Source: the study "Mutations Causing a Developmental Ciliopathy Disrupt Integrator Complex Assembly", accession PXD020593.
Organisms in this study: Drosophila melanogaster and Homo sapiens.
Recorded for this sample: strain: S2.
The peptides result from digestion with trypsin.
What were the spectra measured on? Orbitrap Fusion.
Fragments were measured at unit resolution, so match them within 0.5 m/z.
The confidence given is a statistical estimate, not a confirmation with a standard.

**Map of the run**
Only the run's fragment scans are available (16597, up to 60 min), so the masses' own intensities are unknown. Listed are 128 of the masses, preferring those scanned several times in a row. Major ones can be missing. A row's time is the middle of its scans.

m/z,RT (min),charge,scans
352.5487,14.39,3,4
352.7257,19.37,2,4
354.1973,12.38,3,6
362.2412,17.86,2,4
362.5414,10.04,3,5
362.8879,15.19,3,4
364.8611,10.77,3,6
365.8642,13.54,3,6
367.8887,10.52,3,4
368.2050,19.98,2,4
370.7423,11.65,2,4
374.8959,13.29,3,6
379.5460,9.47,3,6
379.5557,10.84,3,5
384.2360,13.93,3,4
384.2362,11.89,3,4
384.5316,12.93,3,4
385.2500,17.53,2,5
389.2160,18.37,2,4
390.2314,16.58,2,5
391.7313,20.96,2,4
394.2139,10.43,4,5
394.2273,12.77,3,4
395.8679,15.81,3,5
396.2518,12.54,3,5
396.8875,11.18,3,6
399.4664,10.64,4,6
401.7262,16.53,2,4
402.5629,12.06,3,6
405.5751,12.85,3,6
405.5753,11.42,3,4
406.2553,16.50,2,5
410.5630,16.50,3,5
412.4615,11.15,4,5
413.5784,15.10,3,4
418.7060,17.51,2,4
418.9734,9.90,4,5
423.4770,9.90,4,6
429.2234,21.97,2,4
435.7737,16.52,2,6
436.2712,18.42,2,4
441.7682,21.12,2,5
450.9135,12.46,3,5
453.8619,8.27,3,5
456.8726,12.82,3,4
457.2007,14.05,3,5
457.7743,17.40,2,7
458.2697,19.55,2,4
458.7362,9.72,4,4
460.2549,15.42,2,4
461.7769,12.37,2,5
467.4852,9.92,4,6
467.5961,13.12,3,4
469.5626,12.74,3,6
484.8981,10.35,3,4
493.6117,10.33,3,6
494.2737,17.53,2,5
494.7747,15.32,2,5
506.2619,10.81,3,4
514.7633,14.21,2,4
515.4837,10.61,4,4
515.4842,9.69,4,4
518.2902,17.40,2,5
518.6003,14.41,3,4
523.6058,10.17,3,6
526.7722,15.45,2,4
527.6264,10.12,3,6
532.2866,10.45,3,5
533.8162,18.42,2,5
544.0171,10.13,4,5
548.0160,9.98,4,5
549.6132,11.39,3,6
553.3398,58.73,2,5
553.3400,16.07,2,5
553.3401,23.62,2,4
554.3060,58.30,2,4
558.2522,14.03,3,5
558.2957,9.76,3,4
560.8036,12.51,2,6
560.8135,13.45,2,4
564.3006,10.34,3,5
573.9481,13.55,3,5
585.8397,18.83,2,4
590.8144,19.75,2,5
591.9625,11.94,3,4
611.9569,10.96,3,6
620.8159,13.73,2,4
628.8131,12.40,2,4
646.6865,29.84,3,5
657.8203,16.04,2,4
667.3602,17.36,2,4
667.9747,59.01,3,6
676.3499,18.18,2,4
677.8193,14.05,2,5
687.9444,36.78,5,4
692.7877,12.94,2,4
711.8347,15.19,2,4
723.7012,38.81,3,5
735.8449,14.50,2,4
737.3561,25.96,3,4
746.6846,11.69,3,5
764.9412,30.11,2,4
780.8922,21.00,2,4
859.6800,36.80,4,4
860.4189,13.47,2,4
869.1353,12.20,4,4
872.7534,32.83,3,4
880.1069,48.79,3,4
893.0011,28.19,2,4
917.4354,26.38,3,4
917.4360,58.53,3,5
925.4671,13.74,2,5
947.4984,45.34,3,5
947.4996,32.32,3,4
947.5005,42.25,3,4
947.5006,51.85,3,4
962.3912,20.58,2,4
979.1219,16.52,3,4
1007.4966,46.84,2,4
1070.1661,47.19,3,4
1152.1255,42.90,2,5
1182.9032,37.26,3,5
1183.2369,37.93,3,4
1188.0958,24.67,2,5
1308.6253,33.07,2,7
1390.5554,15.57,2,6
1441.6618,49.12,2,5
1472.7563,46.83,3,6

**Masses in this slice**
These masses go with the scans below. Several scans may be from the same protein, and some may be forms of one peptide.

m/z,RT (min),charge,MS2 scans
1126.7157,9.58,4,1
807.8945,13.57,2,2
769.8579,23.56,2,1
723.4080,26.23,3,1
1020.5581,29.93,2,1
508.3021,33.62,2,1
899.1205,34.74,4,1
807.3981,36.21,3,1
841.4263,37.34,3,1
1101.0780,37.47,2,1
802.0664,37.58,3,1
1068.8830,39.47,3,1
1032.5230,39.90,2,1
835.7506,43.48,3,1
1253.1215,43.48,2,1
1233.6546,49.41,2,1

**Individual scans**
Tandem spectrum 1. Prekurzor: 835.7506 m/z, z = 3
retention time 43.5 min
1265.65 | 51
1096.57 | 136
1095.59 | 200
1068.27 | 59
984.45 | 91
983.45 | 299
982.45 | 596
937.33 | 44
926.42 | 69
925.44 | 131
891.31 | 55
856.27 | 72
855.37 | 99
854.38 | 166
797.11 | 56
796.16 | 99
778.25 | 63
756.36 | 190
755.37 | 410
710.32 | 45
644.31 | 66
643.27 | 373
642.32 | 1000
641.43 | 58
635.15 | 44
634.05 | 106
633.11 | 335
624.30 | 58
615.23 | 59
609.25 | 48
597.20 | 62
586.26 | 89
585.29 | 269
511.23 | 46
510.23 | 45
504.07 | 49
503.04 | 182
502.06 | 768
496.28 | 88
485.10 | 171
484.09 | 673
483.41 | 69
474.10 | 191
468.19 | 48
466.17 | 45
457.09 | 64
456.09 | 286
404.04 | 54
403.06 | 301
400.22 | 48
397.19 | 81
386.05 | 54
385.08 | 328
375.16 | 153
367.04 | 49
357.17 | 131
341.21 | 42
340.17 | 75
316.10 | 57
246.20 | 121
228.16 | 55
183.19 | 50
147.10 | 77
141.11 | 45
Marked peaks: 147.10: y1 +K; 246.20: y2 +V; 375.16: y3 +E; 585.29: y5 +PI; 642.32: y6 +G; 755.37: y7 +L; 854.38: y8 +V; 925.44: y9 +A; 982.45: y10 +G; 1095.59: y11 +I; 1265.65: y13 +GL; 316.10: b3 +C[+39.9949]DG; 403.06: b4 +S; 502.06: b5 +V; 633.11: b6 +M; 796.16: b7 +Y; 1068.27: b10 +SQG; 228.16: y2-18; 357.17: y3-18; 710.32: y15-18^2; 385.08: b4-18; 484.09: b5-18; 778.25: b7-18; 474.10: a5; 386.05: b4-18 M+1; 404.04: b4 M+1; 485.10: b5-18 M+1; 503.04: b5 M+1; 586.26: y5 M+1; 634.05: b6 M+1; 643.27: y6 M+1; 756.36: y7 M+1; 797.11: b7 M+1; 926.42: y9 M+1; 983.45: y10 M+1; 1096.57: y11 M+1
Candidates:
1. C[+39.9949]DGSVMYSQGATGLIGAVLGPIEVK [favoured]

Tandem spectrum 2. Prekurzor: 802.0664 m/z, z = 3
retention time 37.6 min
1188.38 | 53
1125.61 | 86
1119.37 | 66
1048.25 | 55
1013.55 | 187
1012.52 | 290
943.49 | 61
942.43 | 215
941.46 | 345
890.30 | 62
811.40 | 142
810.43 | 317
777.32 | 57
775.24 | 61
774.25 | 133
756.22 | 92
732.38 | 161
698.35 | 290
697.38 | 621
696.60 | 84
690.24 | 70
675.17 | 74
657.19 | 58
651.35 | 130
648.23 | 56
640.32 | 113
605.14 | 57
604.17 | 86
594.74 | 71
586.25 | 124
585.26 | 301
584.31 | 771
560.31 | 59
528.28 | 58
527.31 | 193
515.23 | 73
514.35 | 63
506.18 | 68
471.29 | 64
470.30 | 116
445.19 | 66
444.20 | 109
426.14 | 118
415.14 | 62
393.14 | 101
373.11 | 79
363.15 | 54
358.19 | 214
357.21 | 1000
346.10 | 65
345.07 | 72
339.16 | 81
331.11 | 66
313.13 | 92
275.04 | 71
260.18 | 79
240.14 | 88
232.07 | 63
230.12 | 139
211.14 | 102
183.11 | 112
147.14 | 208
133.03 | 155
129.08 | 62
Marked peaks: 147.14: y1 +K; 260.18: y2 +L; 357.21: y3 +P; 470.30: y4 +L; 527.31: y5 +G; 584.31: y6 +G; 697.38: y7 +I; 810.43: y8 +L; 941.46: y9 +M; 1012.52: y10 +A; 1125.61: y11 +L; 373.11: b4; 444.20: b5 +A; 604.17: b6 +C[+57.0215]; 675.17: b7 +A; 774.25: b8 +V; 1048.25: b10 +NC[+57.0215]; 1119.37: b11 +A; 560.31: b11^2; 640.32: b12^2 +C[+57.0215]; 696.60: b13^2 +L; 732.38: b14^2 +A; 129.08: y1-18; 339.16: y3-18; 240.14: b3-18; 426.14: b5-18; 657.19: b7-18; 756.22: b8-18; 230.12: a3; 345.07: a4; 358.19: y3 M+1; 528.28: y5 M+1; 585.26: y6 M+1; 698.35: y7 M+1; 775.24: b8 M+1; 811.40: y8 M+1; 942.43: y9 M+1; 1013.55: y10 M+1
Candidates:
1. GSIDAC[+57.0215]AVNC[+57.0215]AC[+57.0215]LAMLIGGLPLK [secure]

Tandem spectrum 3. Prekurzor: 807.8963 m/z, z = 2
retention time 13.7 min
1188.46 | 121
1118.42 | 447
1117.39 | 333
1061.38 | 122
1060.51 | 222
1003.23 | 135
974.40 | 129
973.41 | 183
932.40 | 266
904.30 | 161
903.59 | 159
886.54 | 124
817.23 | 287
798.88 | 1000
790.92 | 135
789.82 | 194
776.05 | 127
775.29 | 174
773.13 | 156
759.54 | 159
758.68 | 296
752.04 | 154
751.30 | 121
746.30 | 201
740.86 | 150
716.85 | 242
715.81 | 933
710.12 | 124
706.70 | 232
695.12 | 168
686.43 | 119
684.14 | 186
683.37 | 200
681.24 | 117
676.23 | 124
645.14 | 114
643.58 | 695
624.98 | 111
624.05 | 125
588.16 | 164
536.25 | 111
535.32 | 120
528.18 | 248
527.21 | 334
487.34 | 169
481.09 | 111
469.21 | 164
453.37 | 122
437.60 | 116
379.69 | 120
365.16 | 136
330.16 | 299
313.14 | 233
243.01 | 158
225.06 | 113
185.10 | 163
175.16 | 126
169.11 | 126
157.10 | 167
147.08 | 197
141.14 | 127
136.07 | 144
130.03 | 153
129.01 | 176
Marked peaks: 175.16: y1 +R; 487.34: y5; 588.16: y6 +T; 746.30: y8 +SA; 817.23: y9 +A; 932.40: y10 +D; 1060.51: y12 +GA; 1117.39: y13 +G; 1188.46: y14 +A; 643.58: y15^2 +P; 243.01: b2 +QN; 330.16: b3 +S; 683.37: b8; 157.10: y1-18; 469.21: y5-18; 225.06: b2-18; 313.14: b3-17; 481.09: b5-17; 527.21: a6; 798.88: precursor-18^2; 1061.38: y12 M+1
Candidates:
1. QNSPAGGADASATGGVVR [secure]

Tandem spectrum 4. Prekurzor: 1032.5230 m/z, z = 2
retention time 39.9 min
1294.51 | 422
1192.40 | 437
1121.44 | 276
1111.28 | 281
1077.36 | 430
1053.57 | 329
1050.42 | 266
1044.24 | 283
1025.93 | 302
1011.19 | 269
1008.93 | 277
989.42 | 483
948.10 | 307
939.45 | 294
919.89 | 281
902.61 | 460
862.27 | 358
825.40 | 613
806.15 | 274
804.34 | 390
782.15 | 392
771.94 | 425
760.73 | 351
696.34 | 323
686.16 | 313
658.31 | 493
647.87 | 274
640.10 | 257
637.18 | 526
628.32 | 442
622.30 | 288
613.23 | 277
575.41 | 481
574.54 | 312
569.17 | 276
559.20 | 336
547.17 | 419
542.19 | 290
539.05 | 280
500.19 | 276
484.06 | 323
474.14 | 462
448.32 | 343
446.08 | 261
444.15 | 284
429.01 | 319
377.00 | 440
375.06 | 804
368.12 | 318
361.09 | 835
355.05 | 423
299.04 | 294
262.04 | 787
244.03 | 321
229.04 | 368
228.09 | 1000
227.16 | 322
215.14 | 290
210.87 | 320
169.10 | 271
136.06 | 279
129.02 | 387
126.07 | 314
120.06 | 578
Marked peaks: 262.04: y2 +SR; 377.00: y3 +D; 547.17: y5 +VA; 804.34: y7 +QE; 1077.36: y9 +C[+57.0215]I; 539.05: y9^2; 1192.40: y10 +D; 228.09: b2 +LN; 375.06: b3 +F; 474.14: b4 +V; 658.31: b6 +LA; 569.17: b5-18; 446.08: a4; 120.06: Imm-F
Candidates:
1. LNFVLALTDC[+57.0215]IQEVADSR [secure]

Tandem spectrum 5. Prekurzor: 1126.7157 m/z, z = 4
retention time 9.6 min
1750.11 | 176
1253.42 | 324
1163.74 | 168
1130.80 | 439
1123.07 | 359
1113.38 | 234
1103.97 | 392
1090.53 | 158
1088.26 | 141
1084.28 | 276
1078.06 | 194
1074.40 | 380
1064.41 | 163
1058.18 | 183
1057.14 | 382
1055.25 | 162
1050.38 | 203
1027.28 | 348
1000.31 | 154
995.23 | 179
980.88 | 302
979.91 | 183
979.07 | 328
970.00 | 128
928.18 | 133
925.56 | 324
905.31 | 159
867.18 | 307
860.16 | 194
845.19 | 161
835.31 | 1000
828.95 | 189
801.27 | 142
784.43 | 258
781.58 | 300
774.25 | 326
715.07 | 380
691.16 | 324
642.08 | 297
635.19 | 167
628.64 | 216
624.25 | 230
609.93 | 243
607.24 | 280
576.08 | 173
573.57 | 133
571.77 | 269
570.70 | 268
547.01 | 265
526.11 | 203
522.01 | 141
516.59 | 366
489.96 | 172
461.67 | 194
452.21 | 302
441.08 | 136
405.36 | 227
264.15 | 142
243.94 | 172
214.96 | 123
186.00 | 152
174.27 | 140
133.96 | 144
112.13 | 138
Marked peaks: none
Candidates: unassigned

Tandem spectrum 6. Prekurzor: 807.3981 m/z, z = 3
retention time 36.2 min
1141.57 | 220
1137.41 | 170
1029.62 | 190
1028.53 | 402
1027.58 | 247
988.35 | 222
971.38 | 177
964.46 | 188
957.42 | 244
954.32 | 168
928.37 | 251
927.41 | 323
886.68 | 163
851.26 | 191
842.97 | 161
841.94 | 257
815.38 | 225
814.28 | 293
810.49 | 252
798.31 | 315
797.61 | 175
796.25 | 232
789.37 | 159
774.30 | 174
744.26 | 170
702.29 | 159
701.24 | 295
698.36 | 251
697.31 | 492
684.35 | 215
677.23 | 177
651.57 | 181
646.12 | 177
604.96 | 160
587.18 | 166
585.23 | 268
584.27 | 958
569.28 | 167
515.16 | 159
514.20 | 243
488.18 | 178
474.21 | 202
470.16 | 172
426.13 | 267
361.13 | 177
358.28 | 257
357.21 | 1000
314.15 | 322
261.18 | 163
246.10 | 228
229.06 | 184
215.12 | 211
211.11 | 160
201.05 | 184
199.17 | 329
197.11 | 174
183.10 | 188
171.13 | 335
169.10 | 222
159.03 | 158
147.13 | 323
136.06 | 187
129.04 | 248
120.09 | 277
Against scan 2, the neutral mass is about 16.00 Da heavier. Shared peaks include that scan's b8, y1, y3, y4, y6, y7 and y8. Moved by the same mass: that scan's y9 to 957.42, y10 to 1028.53, y11 to 1141.57.
Marked peaks: 147.13: y1 +K; 357.21: y3 +PL; 470.16: y4 +L; 584.27: y6 +GG; 697.31: y7 +I; 810.49: y8 +L; 957.42: y9 +M[+15.9949]; 1028.53: y10 +A; 1141.57: y11 +L; 651.57: y12^2 +C[+57.0215]; 774.30: b8; 1137.41: b22^2; 129.04: y1-18; 426.13: b5-18; 358.28: y3 M+1; 585.23: y6 M+1; 698.36: y7 M+1; 1029.62: y10 M+1
Candidates:
1. GSIDAC[+57.0215]AVNC[+57.0215]AC[+57.0215]LAM[+15.9949]LIGGLPLK [secure]

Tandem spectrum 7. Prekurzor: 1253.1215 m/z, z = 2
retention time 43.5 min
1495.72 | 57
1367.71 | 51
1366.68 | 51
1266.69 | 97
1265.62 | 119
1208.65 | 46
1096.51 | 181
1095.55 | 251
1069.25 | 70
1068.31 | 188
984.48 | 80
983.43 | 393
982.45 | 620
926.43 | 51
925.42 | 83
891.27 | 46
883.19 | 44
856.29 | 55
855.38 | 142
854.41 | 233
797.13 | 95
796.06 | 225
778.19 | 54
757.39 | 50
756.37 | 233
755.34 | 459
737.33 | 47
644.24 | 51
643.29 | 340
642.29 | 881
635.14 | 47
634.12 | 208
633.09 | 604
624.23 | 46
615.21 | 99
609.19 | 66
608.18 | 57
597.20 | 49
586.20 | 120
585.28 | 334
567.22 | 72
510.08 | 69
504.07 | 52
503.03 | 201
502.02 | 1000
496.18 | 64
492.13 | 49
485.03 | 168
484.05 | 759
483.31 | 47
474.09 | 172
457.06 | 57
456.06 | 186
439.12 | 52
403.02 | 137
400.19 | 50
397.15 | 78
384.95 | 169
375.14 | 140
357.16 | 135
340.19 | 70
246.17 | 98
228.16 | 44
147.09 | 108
Marked peaks: 147.09: y1 +K; 246.17: y2 +V; 375.14: y3 +E; 585.28: y5 +PI; 642.29: y6 +G; 755.34: y7 +L; 854.41: y8 +V; 925.42: y9 +A; 982.45: y10 +G; 1095.55: y11 +I; 1208.65: y12 +L; 1265.62: y13 +G; 1366.68: y14 +T; 403.02: b4; 502.02: b5 +V; 633.09: b6 +M; 796.06: b7 +Y; 883.19: b8 +S; 1068.31: b10 +QG; 228.16: y2-18; 357.16: y3-18; 567.22: y5-18; 737.33: y7-18; 384.95: b4-18; 484.05: b5-18; 615.21: b6-18; 778.19: b7-18; 474.09: a5; 485.03: b5-18 M+1; 503.03: b5 M+1; 586.20: y5 M+1; 634.12: b6 M+1; 643.29: y6 M+1; 756.37: y7 M+1; 797.13: b7 M+1; 855.38: y8 M+1; 926.43: y9 M+1; 983.43: y10 M+1; 1069.25: b10 M+1; 1096.51: y11 M+1; 1266.69: y13 M+1; 1367.71: y14 M+1
Candidates:
1. C[+39.9949]DGSVMYSQGATGLIGAVLGPIEVK [favoured]

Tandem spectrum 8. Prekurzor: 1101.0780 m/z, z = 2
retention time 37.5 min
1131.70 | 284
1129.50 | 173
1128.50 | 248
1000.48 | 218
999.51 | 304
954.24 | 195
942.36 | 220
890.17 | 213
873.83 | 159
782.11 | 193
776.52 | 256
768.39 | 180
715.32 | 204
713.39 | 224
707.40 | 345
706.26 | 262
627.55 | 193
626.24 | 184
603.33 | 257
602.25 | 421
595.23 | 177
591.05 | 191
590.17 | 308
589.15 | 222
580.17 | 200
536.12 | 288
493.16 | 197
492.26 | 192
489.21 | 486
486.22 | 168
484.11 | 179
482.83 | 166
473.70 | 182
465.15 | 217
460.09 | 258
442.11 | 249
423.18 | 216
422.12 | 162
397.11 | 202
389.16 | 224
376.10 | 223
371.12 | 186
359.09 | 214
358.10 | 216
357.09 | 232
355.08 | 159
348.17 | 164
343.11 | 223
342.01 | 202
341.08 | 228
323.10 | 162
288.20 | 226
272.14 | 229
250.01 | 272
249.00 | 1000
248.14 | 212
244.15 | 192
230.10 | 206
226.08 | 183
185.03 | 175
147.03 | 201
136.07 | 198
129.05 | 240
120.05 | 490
Marked peaks: 147.03: y1 +K; 248.14: y2 +T; 376.10: y3 +Q; 489.21: y4 +I; 602.25: y5 +L; 942.36: y8 +NLL; 999.51: y9 +G; 1128.50: y10 +E; 129.05: y1-18; 230.10: y2-18; 389.16: b4-18; 536.12: b5-18; 715.32: y6 or y13^2; 120.05: Imm-F; 1000.48: y9 M+1; 1129.50: y10 M+1
Candidates:
1. ASFTFAFDSVEGNLLLIQTK [probable]

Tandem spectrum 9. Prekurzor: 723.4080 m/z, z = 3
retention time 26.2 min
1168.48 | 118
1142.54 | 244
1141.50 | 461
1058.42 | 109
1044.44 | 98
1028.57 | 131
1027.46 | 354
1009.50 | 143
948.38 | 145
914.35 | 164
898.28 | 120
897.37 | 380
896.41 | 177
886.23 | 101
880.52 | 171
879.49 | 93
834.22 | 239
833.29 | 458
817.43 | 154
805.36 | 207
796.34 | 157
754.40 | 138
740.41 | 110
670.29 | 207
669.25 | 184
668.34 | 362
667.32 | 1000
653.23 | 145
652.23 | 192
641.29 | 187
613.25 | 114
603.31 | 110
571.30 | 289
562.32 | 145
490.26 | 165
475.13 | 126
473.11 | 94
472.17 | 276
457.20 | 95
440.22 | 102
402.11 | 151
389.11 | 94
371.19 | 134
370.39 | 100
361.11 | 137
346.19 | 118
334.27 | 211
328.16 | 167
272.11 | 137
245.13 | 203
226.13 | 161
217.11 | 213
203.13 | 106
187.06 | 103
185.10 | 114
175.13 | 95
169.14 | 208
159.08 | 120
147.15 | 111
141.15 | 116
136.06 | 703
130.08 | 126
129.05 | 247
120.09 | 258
Marked peaks: 175.13: y1 +R; 272.11: y2 +P; 371.19: y3 +V; 667.32: y6 +PAQ; 334.27: y6^2; 796.34: y7 +E; 897.37: y8 +T; 1044.44: y9 +F; 1141.50: y10 +P; 571.30: y10^2; 641.29: b6; 740.41: b7 +V; 914.35: b9 +SS; 1027.46: b10 +L; 896.41: b9-18; 1009.50: b10-18; 120.09: Imm-F; 668.34: y6 M+1; 898.28: y8 M+1; 1028.57: b10 M+1; 1142.54: y10 M+1
Candidates:
1. KLQGTLVSSLPFTEPAQVPR [secure]

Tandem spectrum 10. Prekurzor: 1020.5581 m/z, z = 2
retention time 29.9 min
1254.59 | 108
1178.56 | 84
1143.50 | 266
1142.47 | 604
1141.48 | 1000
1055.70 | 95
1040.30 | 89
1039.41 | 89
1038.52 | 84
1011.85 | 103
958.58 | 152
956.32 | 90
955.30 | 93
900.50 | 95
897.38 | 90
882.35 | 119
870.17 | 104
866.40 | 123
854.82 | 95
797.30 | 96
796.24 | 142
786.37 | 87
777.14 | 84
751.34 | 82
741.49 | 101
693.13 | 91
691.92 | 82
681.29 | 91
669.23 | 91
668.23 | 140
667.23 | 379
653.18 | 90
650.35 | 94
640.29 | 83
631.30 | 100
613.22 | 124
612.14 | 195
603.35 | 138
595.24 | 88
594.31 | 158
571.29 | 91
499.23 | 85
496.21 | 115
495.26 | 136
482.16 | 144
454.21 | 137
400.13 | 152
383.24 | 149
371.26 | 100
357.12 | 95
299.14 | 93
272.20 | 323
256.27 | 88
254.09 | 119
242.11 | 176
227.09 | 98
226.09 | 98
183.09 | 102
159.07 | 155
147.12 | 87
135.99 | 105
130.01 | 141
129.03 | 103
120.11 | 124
Compared with scan 9, this peptide measures about 128.10 Da lighter. Shared peaks include scan 9's y2, y3, y6, y7, y8, y10 and y10^2. Shifted by that mass: that scan's b7 to 612.14 (b6 here), b9 to 786.37 (b8 here).
Marked peaks: 272.20: y2 +PR; 371.26: y3 +V; 499.23: y4 +Q; 667.23: y6 +PA; 796.24: y7 +E; 897.38: y8 +T; 1141.48: y10 +PF; 571.29: y10^2; 1254.59: y11 +L; 242.11: b2 +LQ; 299.14: b3 +G; 400.13: b4 +T; 612.14: b6 +LV; 786.37: b8 +SS; 254.09: y2-18; 482.16: y4-17; 495.26: b5-18; 594.31: b6-18; 681.29: b7-18; 882.35: b9-17; 120.11: Imm-F; 668.23: y6 M+1; 1142.47: y10 M+1
Candidates:
1. LQGTLVSSLPFTEPAQVPR [secure]

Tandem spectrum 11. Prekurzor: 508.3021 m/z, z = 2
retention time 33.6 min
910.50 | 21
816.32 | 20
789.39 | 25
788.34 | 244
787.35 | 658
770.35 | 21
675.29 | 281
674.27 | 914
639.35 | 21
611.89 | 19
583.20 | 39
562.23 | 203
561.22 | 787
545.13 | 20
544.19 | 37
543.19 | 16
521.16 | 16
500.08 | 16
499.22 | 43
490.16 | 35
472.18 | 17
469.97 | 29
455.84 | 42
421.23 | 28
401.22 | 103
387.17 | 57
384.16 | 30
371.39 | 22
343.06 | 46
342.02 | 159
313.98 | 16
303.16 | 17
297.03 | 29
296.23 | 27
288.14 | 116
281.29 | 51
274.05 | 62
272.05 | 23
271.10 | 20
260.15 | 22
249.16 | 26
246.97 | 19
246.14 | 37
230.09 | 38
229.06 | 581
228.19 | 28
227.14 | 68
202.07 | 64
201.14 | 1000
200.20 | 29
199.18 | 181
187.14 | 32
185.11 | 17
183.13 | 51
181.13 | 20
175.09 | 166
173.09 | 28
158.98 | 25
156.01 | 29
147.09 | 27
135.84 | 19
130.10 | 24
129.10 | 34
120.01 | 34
Marked peaks: 175.09: y1 +R; 288.14: y2 +L; 401.22: y3 +L; 561.22: y4 +C[+57.0215]; 674.27: y5 +L; 787.35: y6 +L; 229.06: b2 +DL; 342.02: b3 +L; 384.16: y3-17; 544.19: y4-17; 770.35: y6-17; 201.14: a2; 499.22: precursor-18^2; 562.23: y4 M+1; 675.29: y5 M+1; 788.34: y6 M+1
Candidates:
1. DLLLC[+57.0215]LLR [secure]

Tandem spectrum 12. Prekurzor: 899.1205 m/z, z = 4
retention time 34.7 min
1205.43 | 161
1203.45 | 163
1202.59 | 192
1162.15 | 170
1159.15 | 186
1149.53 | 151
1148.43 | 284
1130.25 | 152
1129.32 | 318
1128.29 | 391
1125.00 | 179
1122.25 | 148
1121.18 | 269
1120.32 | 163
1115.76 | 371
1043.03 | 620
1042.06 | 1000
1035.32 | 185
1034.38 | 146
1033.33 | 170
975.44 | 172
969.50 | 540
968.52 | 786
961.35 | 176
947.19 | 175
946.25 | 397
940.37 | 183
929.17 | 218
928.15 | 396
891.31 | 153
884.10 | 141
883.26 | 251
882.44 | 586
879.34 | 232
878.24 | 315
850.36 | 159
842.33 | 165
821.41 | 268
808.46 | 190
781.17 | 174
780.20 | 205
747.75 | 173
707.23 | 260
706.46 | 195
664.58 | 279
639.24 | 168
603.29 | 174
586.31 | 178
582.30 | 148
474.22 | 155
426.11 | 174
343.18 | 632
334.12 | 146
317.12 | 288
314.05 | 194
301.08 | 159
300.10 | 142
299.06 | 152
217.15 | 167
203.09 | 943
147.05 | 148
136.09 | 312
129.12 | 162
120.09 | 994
Marked peaks: 343.18: y3 +APR; 586.31: y5 +QD; 842.33: y7 +QQ; 1128.29: y11; 882.44: y16^2; 968.52: y18^2 +GD; 1042.06: y19^2 +F; 1115.76: y20^2 +F; 1159.15: y21^2 +S; 1202.59: y22^2 +S; 946.25: b9; 639.24: b12^2 +PFS; 928.15: b9-18; 120.09: Imm-F; 929.17: b9-18 M+1; 947.19: b9 M+1; 1129.32: y11 M+1
Candidates:
1. EGMM[+15.9949]DHGGDPFSSFFGDFGFHFGGDGQQQDAPR [uncertain]
2. EGM[+15.9949]MDHGGDPFSSFFGDFGFHFGGDGQQQDAPR [uncertain]

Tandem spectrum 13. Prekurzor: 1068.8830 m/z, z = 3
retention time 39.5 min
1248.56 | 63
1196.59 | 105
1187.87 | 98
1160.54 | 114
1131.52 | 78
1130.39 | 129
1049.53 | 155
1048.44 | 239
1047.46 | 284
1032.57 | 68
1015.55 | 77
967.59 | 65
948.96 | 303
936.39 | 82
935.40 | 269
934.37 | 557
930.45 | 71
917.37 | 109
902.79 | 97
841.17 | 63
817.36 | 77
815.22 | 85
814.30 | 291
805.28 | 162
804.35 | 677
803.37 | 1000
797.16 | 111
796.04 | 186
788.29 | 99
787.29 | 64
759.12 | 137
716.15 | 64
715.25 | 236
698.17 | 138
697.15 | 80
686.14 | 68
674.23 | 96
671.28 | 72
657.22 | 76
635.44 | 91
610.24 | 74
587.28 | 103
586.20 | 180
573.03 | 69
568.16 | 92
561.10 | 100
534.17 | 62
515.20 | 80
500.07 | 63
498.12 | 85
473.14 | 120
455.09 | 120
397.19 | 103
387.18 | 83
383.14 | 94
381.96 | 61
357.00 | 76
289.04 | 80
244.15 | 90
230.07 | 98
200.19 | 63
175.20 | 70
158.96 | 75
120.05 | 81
Marked peaks: 175.20: y1 +R; 387.18: y3 +VL; 534.17: y4 +F; 635.44: y5 +T; 803.37: y7 +PA; 934.37: y8 +M; 1047.46: y9 +L; 1160.54: y10 +L; 1015.55: y18^2; 1196.59: y21^2 +PTY; 473.14: b5; 586.20: b6 +L; 715.25: b7 +E; 814.30: b8 +V; 917.37: y8-17; 455.09: b5-18; 568.16: b6-18; 697.15: b7-18; 698.17: b7-17; 158.96: a2; 120.05: Imm-F; 716.15: b7 M+1; 815.22: b8 M+1; 935.40: y8 M+1; 1048.44: y9 M+1
Candidates:
1. DAQTGLEVPTYAQLNQNNSLLMPATFVLR [probable]

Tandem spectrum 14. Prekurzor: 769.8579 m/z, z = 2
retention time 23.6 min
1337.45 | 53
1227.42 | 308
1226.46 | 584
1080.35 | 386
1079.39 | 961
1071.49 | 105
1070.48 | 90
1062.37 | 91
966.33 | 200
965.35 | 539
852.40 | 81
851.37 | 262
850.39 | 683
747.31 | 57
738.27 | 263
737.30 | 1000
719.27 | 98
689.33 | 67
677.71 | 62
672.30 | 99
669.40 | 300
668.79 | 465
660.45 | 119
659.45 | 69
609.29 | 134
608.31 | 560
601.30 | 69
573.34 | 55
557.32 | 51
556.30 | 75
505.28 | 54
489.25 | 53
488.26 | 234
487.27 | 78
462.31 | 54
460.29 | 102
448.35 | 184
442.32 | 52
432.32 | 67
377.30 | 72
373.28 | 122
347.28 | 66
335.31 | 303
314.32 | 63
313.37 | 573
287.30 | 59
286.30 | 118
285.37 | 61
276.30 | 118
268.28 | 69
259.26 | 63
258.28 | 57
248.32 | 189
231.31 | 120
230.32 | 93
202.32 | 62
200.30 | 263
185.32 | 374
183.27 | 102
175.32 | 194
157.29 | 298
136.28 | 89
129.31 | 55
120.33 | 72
Marked peaks: 175.32: y1 +R; 335.31: y2 +C[+57.0215]; 448.35: y3 +L; 608.31: y4 +C[+57.0215]; 737.30: y5 +E; 850.39: y6 +I; 965.35: y7 +D; 1079.39: y8 +N; 1226.46: y9 +F; 185.32: b2 +IA; 313.37: b3 +Q; 460.29: b4 +F; 689.33: b6 +ND; 719.27: y5-18; 1062.37: y8-17; 442.32: b4-18; 556.30: b5-18; 672.30: b6-17; 285.37: a3; 432.32: a4; 157.29: a2 or y1-18; 120.33: Imm-F; 609.29: y4 M+1; 738.27: y5 M+1; 851.37: y6 M+1; 966.33: y7 M+1; 1080.35: y8 M+1; 1227.42: y9 M+1
Candidates:
1. IAQFNDIEC[+57.0215]LC[+57.0215]R [secure]

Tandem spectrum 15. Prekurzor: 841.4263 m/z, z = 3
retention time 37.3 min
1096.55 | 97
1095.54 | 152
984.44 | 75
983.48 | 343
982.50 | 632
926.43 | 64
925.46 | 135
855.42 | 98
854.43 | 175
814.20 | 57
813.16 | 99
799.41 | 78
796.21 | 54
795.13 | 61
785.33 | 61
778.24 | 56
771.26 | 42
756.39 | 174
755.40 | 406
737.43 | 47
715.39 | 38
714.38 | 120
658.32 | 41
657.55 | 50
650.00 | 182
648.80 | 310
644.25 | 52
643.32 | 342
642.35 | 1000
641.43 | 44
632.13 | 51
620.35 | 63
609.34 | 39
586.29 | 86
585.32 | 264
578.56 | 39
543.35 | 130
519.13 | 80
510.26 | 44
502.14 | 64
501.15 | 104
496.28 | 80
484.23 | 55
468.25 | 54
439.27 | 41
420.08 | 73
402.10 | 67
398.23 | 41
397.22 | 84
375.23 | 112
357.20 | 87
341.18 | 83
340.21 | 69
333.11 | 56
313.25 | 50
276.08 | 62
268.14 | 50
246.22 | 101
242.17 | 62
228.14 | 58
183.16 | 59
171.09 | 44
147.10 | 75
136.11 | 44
Marked peaks: 147.10: y1 +K; 246.22: y2 +V; 375.23: y3 +E; 585.32: y5 +PI; 642.35: y6 +G; 755.40: y7 +L; 854.43: y8 +V; 925.46: y9 +A; 982.50: y10 +G; 276.08: b2 +C[+57.0215]D; 333.11: b3 +G; 420.08: b4 +S; 519.13: b5 +V; 813.16: b7 +MY; 543.35: b10^2 +SQG; 714.38: b14^2; 799.41: b16^2 +IG; 228.14: y2-18; 357.20: y3-18; 737.43: y7-18; 402.10: b4-18; 501.15: b5-18; 632.13: b6-18; 795.13: b7-18; 648.80: b13-18^2; 1095.54: y11 or y22^2; 136.11: Imm-Y; 586.29: y5 M+1; 643.32: y6 M+1; 756.39: y7 M+1; 814.20: b7 M+1; 926.43: y9 M+1; 983.48: y10 M+1
Candidates:
1. C[+57.0215]DGSVMYSQGATGLIGAVLGPIEVK [secure]

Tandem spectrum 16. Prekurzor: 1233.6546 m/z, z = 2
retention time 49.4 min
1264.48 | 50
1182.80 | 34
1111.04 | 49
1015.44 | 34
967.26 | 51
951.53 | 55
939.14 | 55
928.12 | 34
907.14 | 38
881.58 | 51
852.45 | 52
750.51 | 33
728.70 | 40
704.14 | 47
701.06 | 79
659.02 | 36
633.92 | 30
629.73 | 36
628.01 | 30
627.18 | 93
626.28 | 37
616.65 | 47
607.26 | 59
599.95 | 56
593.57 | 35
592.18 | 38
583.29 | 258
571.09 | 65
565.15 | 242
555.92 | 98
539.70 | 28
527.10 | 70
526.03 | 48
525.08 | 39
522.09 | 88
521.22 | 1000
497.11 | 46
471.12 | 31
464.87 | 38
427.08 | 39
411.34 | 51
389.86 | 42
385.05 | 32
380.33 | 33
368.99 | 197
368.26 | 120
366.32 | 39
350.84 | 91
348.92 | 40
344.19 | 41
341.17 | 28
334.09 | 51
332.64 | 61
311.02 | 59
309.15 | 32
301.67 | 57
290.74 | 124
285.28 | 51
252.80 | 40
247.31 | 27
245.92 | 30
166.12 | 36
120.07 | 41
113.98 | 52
Marked peaks: none
Candidates: unassigned

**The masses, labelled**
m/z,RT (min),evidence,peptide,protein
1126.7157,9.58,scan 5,unassigned,-
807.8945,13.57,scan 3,QNSPAGGADASATGGVVR,MED1
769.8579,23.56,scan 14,IAQFNDIEC[+57.0215]LC[+57.0215]R,Rrp46
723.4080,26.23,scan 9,KLQGTLVSSLPFTEPAQVPR,MED1
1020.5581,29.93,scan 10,LQGTLVSSLPFTEPAQVPR,MED1
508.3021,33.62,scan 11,DLLLC[+57.0215]LLR,Atg1
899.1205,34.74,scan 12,EGMM[+15.9949]DHGGDPFSSFFGDFGFHFGGDGQQQDAPR (site uncertain),shv
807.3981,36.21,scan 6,GSIDAC[+57.0215]AVNC[+57.0215]AC[+57.0215]LAM[+15.9949]LIGGLPLK,Rrp46
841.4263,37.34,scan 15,C[+57.0215]DGSVMYSQGATGLIGAVLGPIEVK,Rrp46
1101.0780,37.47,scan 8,ASFTFAFDSVEGNLLLIQTK,Rrp46
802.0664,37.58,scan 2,GSIDAC[+57.0215]AVNC[+57.0215]AC[+57.0215]LAMLIGGLPLK,Rrp46
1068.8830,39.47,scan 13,DAQTGLEVPTYAQLNQNNSLLMPATFVLR,MED1
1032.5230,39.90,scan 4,LNFVLALTDC[+57.0215]IQEVADSR,Atg1
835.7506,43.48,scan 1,C[+39.9949]DGSVMYSQGATGLIGAVLGPIEVK (uncertain),"Rrp46, if the peptide is right"
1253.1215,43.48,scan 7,C[+39.9949]DGSVMYSQGATGLIGAVLGPIEVK (uncertain),"Rrp46, if the peptide is right"
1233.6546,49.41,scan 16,unassigned,-

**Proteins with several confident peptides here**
- Scans 2, 6, 8, 14 and 15: 4 peptides of GM01970p (Rrp46, Q95TW1). These scans cover residues 27-51, 113-135, 165-184 and 189-200 of its 233 residues. Scans 1 and 7 may belong here too.
- Scans 3, 9, 10 and 13: 4 peptides of Mediator of RNA polymerase II transcription subunit 1 (MED1, Q9VP05). These scans cover residues 293-321, 392-411 and 809-826 of its 1475 residues.
- Scans 4 and 11: 2 peptides of Autophagy-related 1, isoform B (Atg1, Q8MQJ7). These scans cover residues 249-256 and 648-665 of its 855 residues.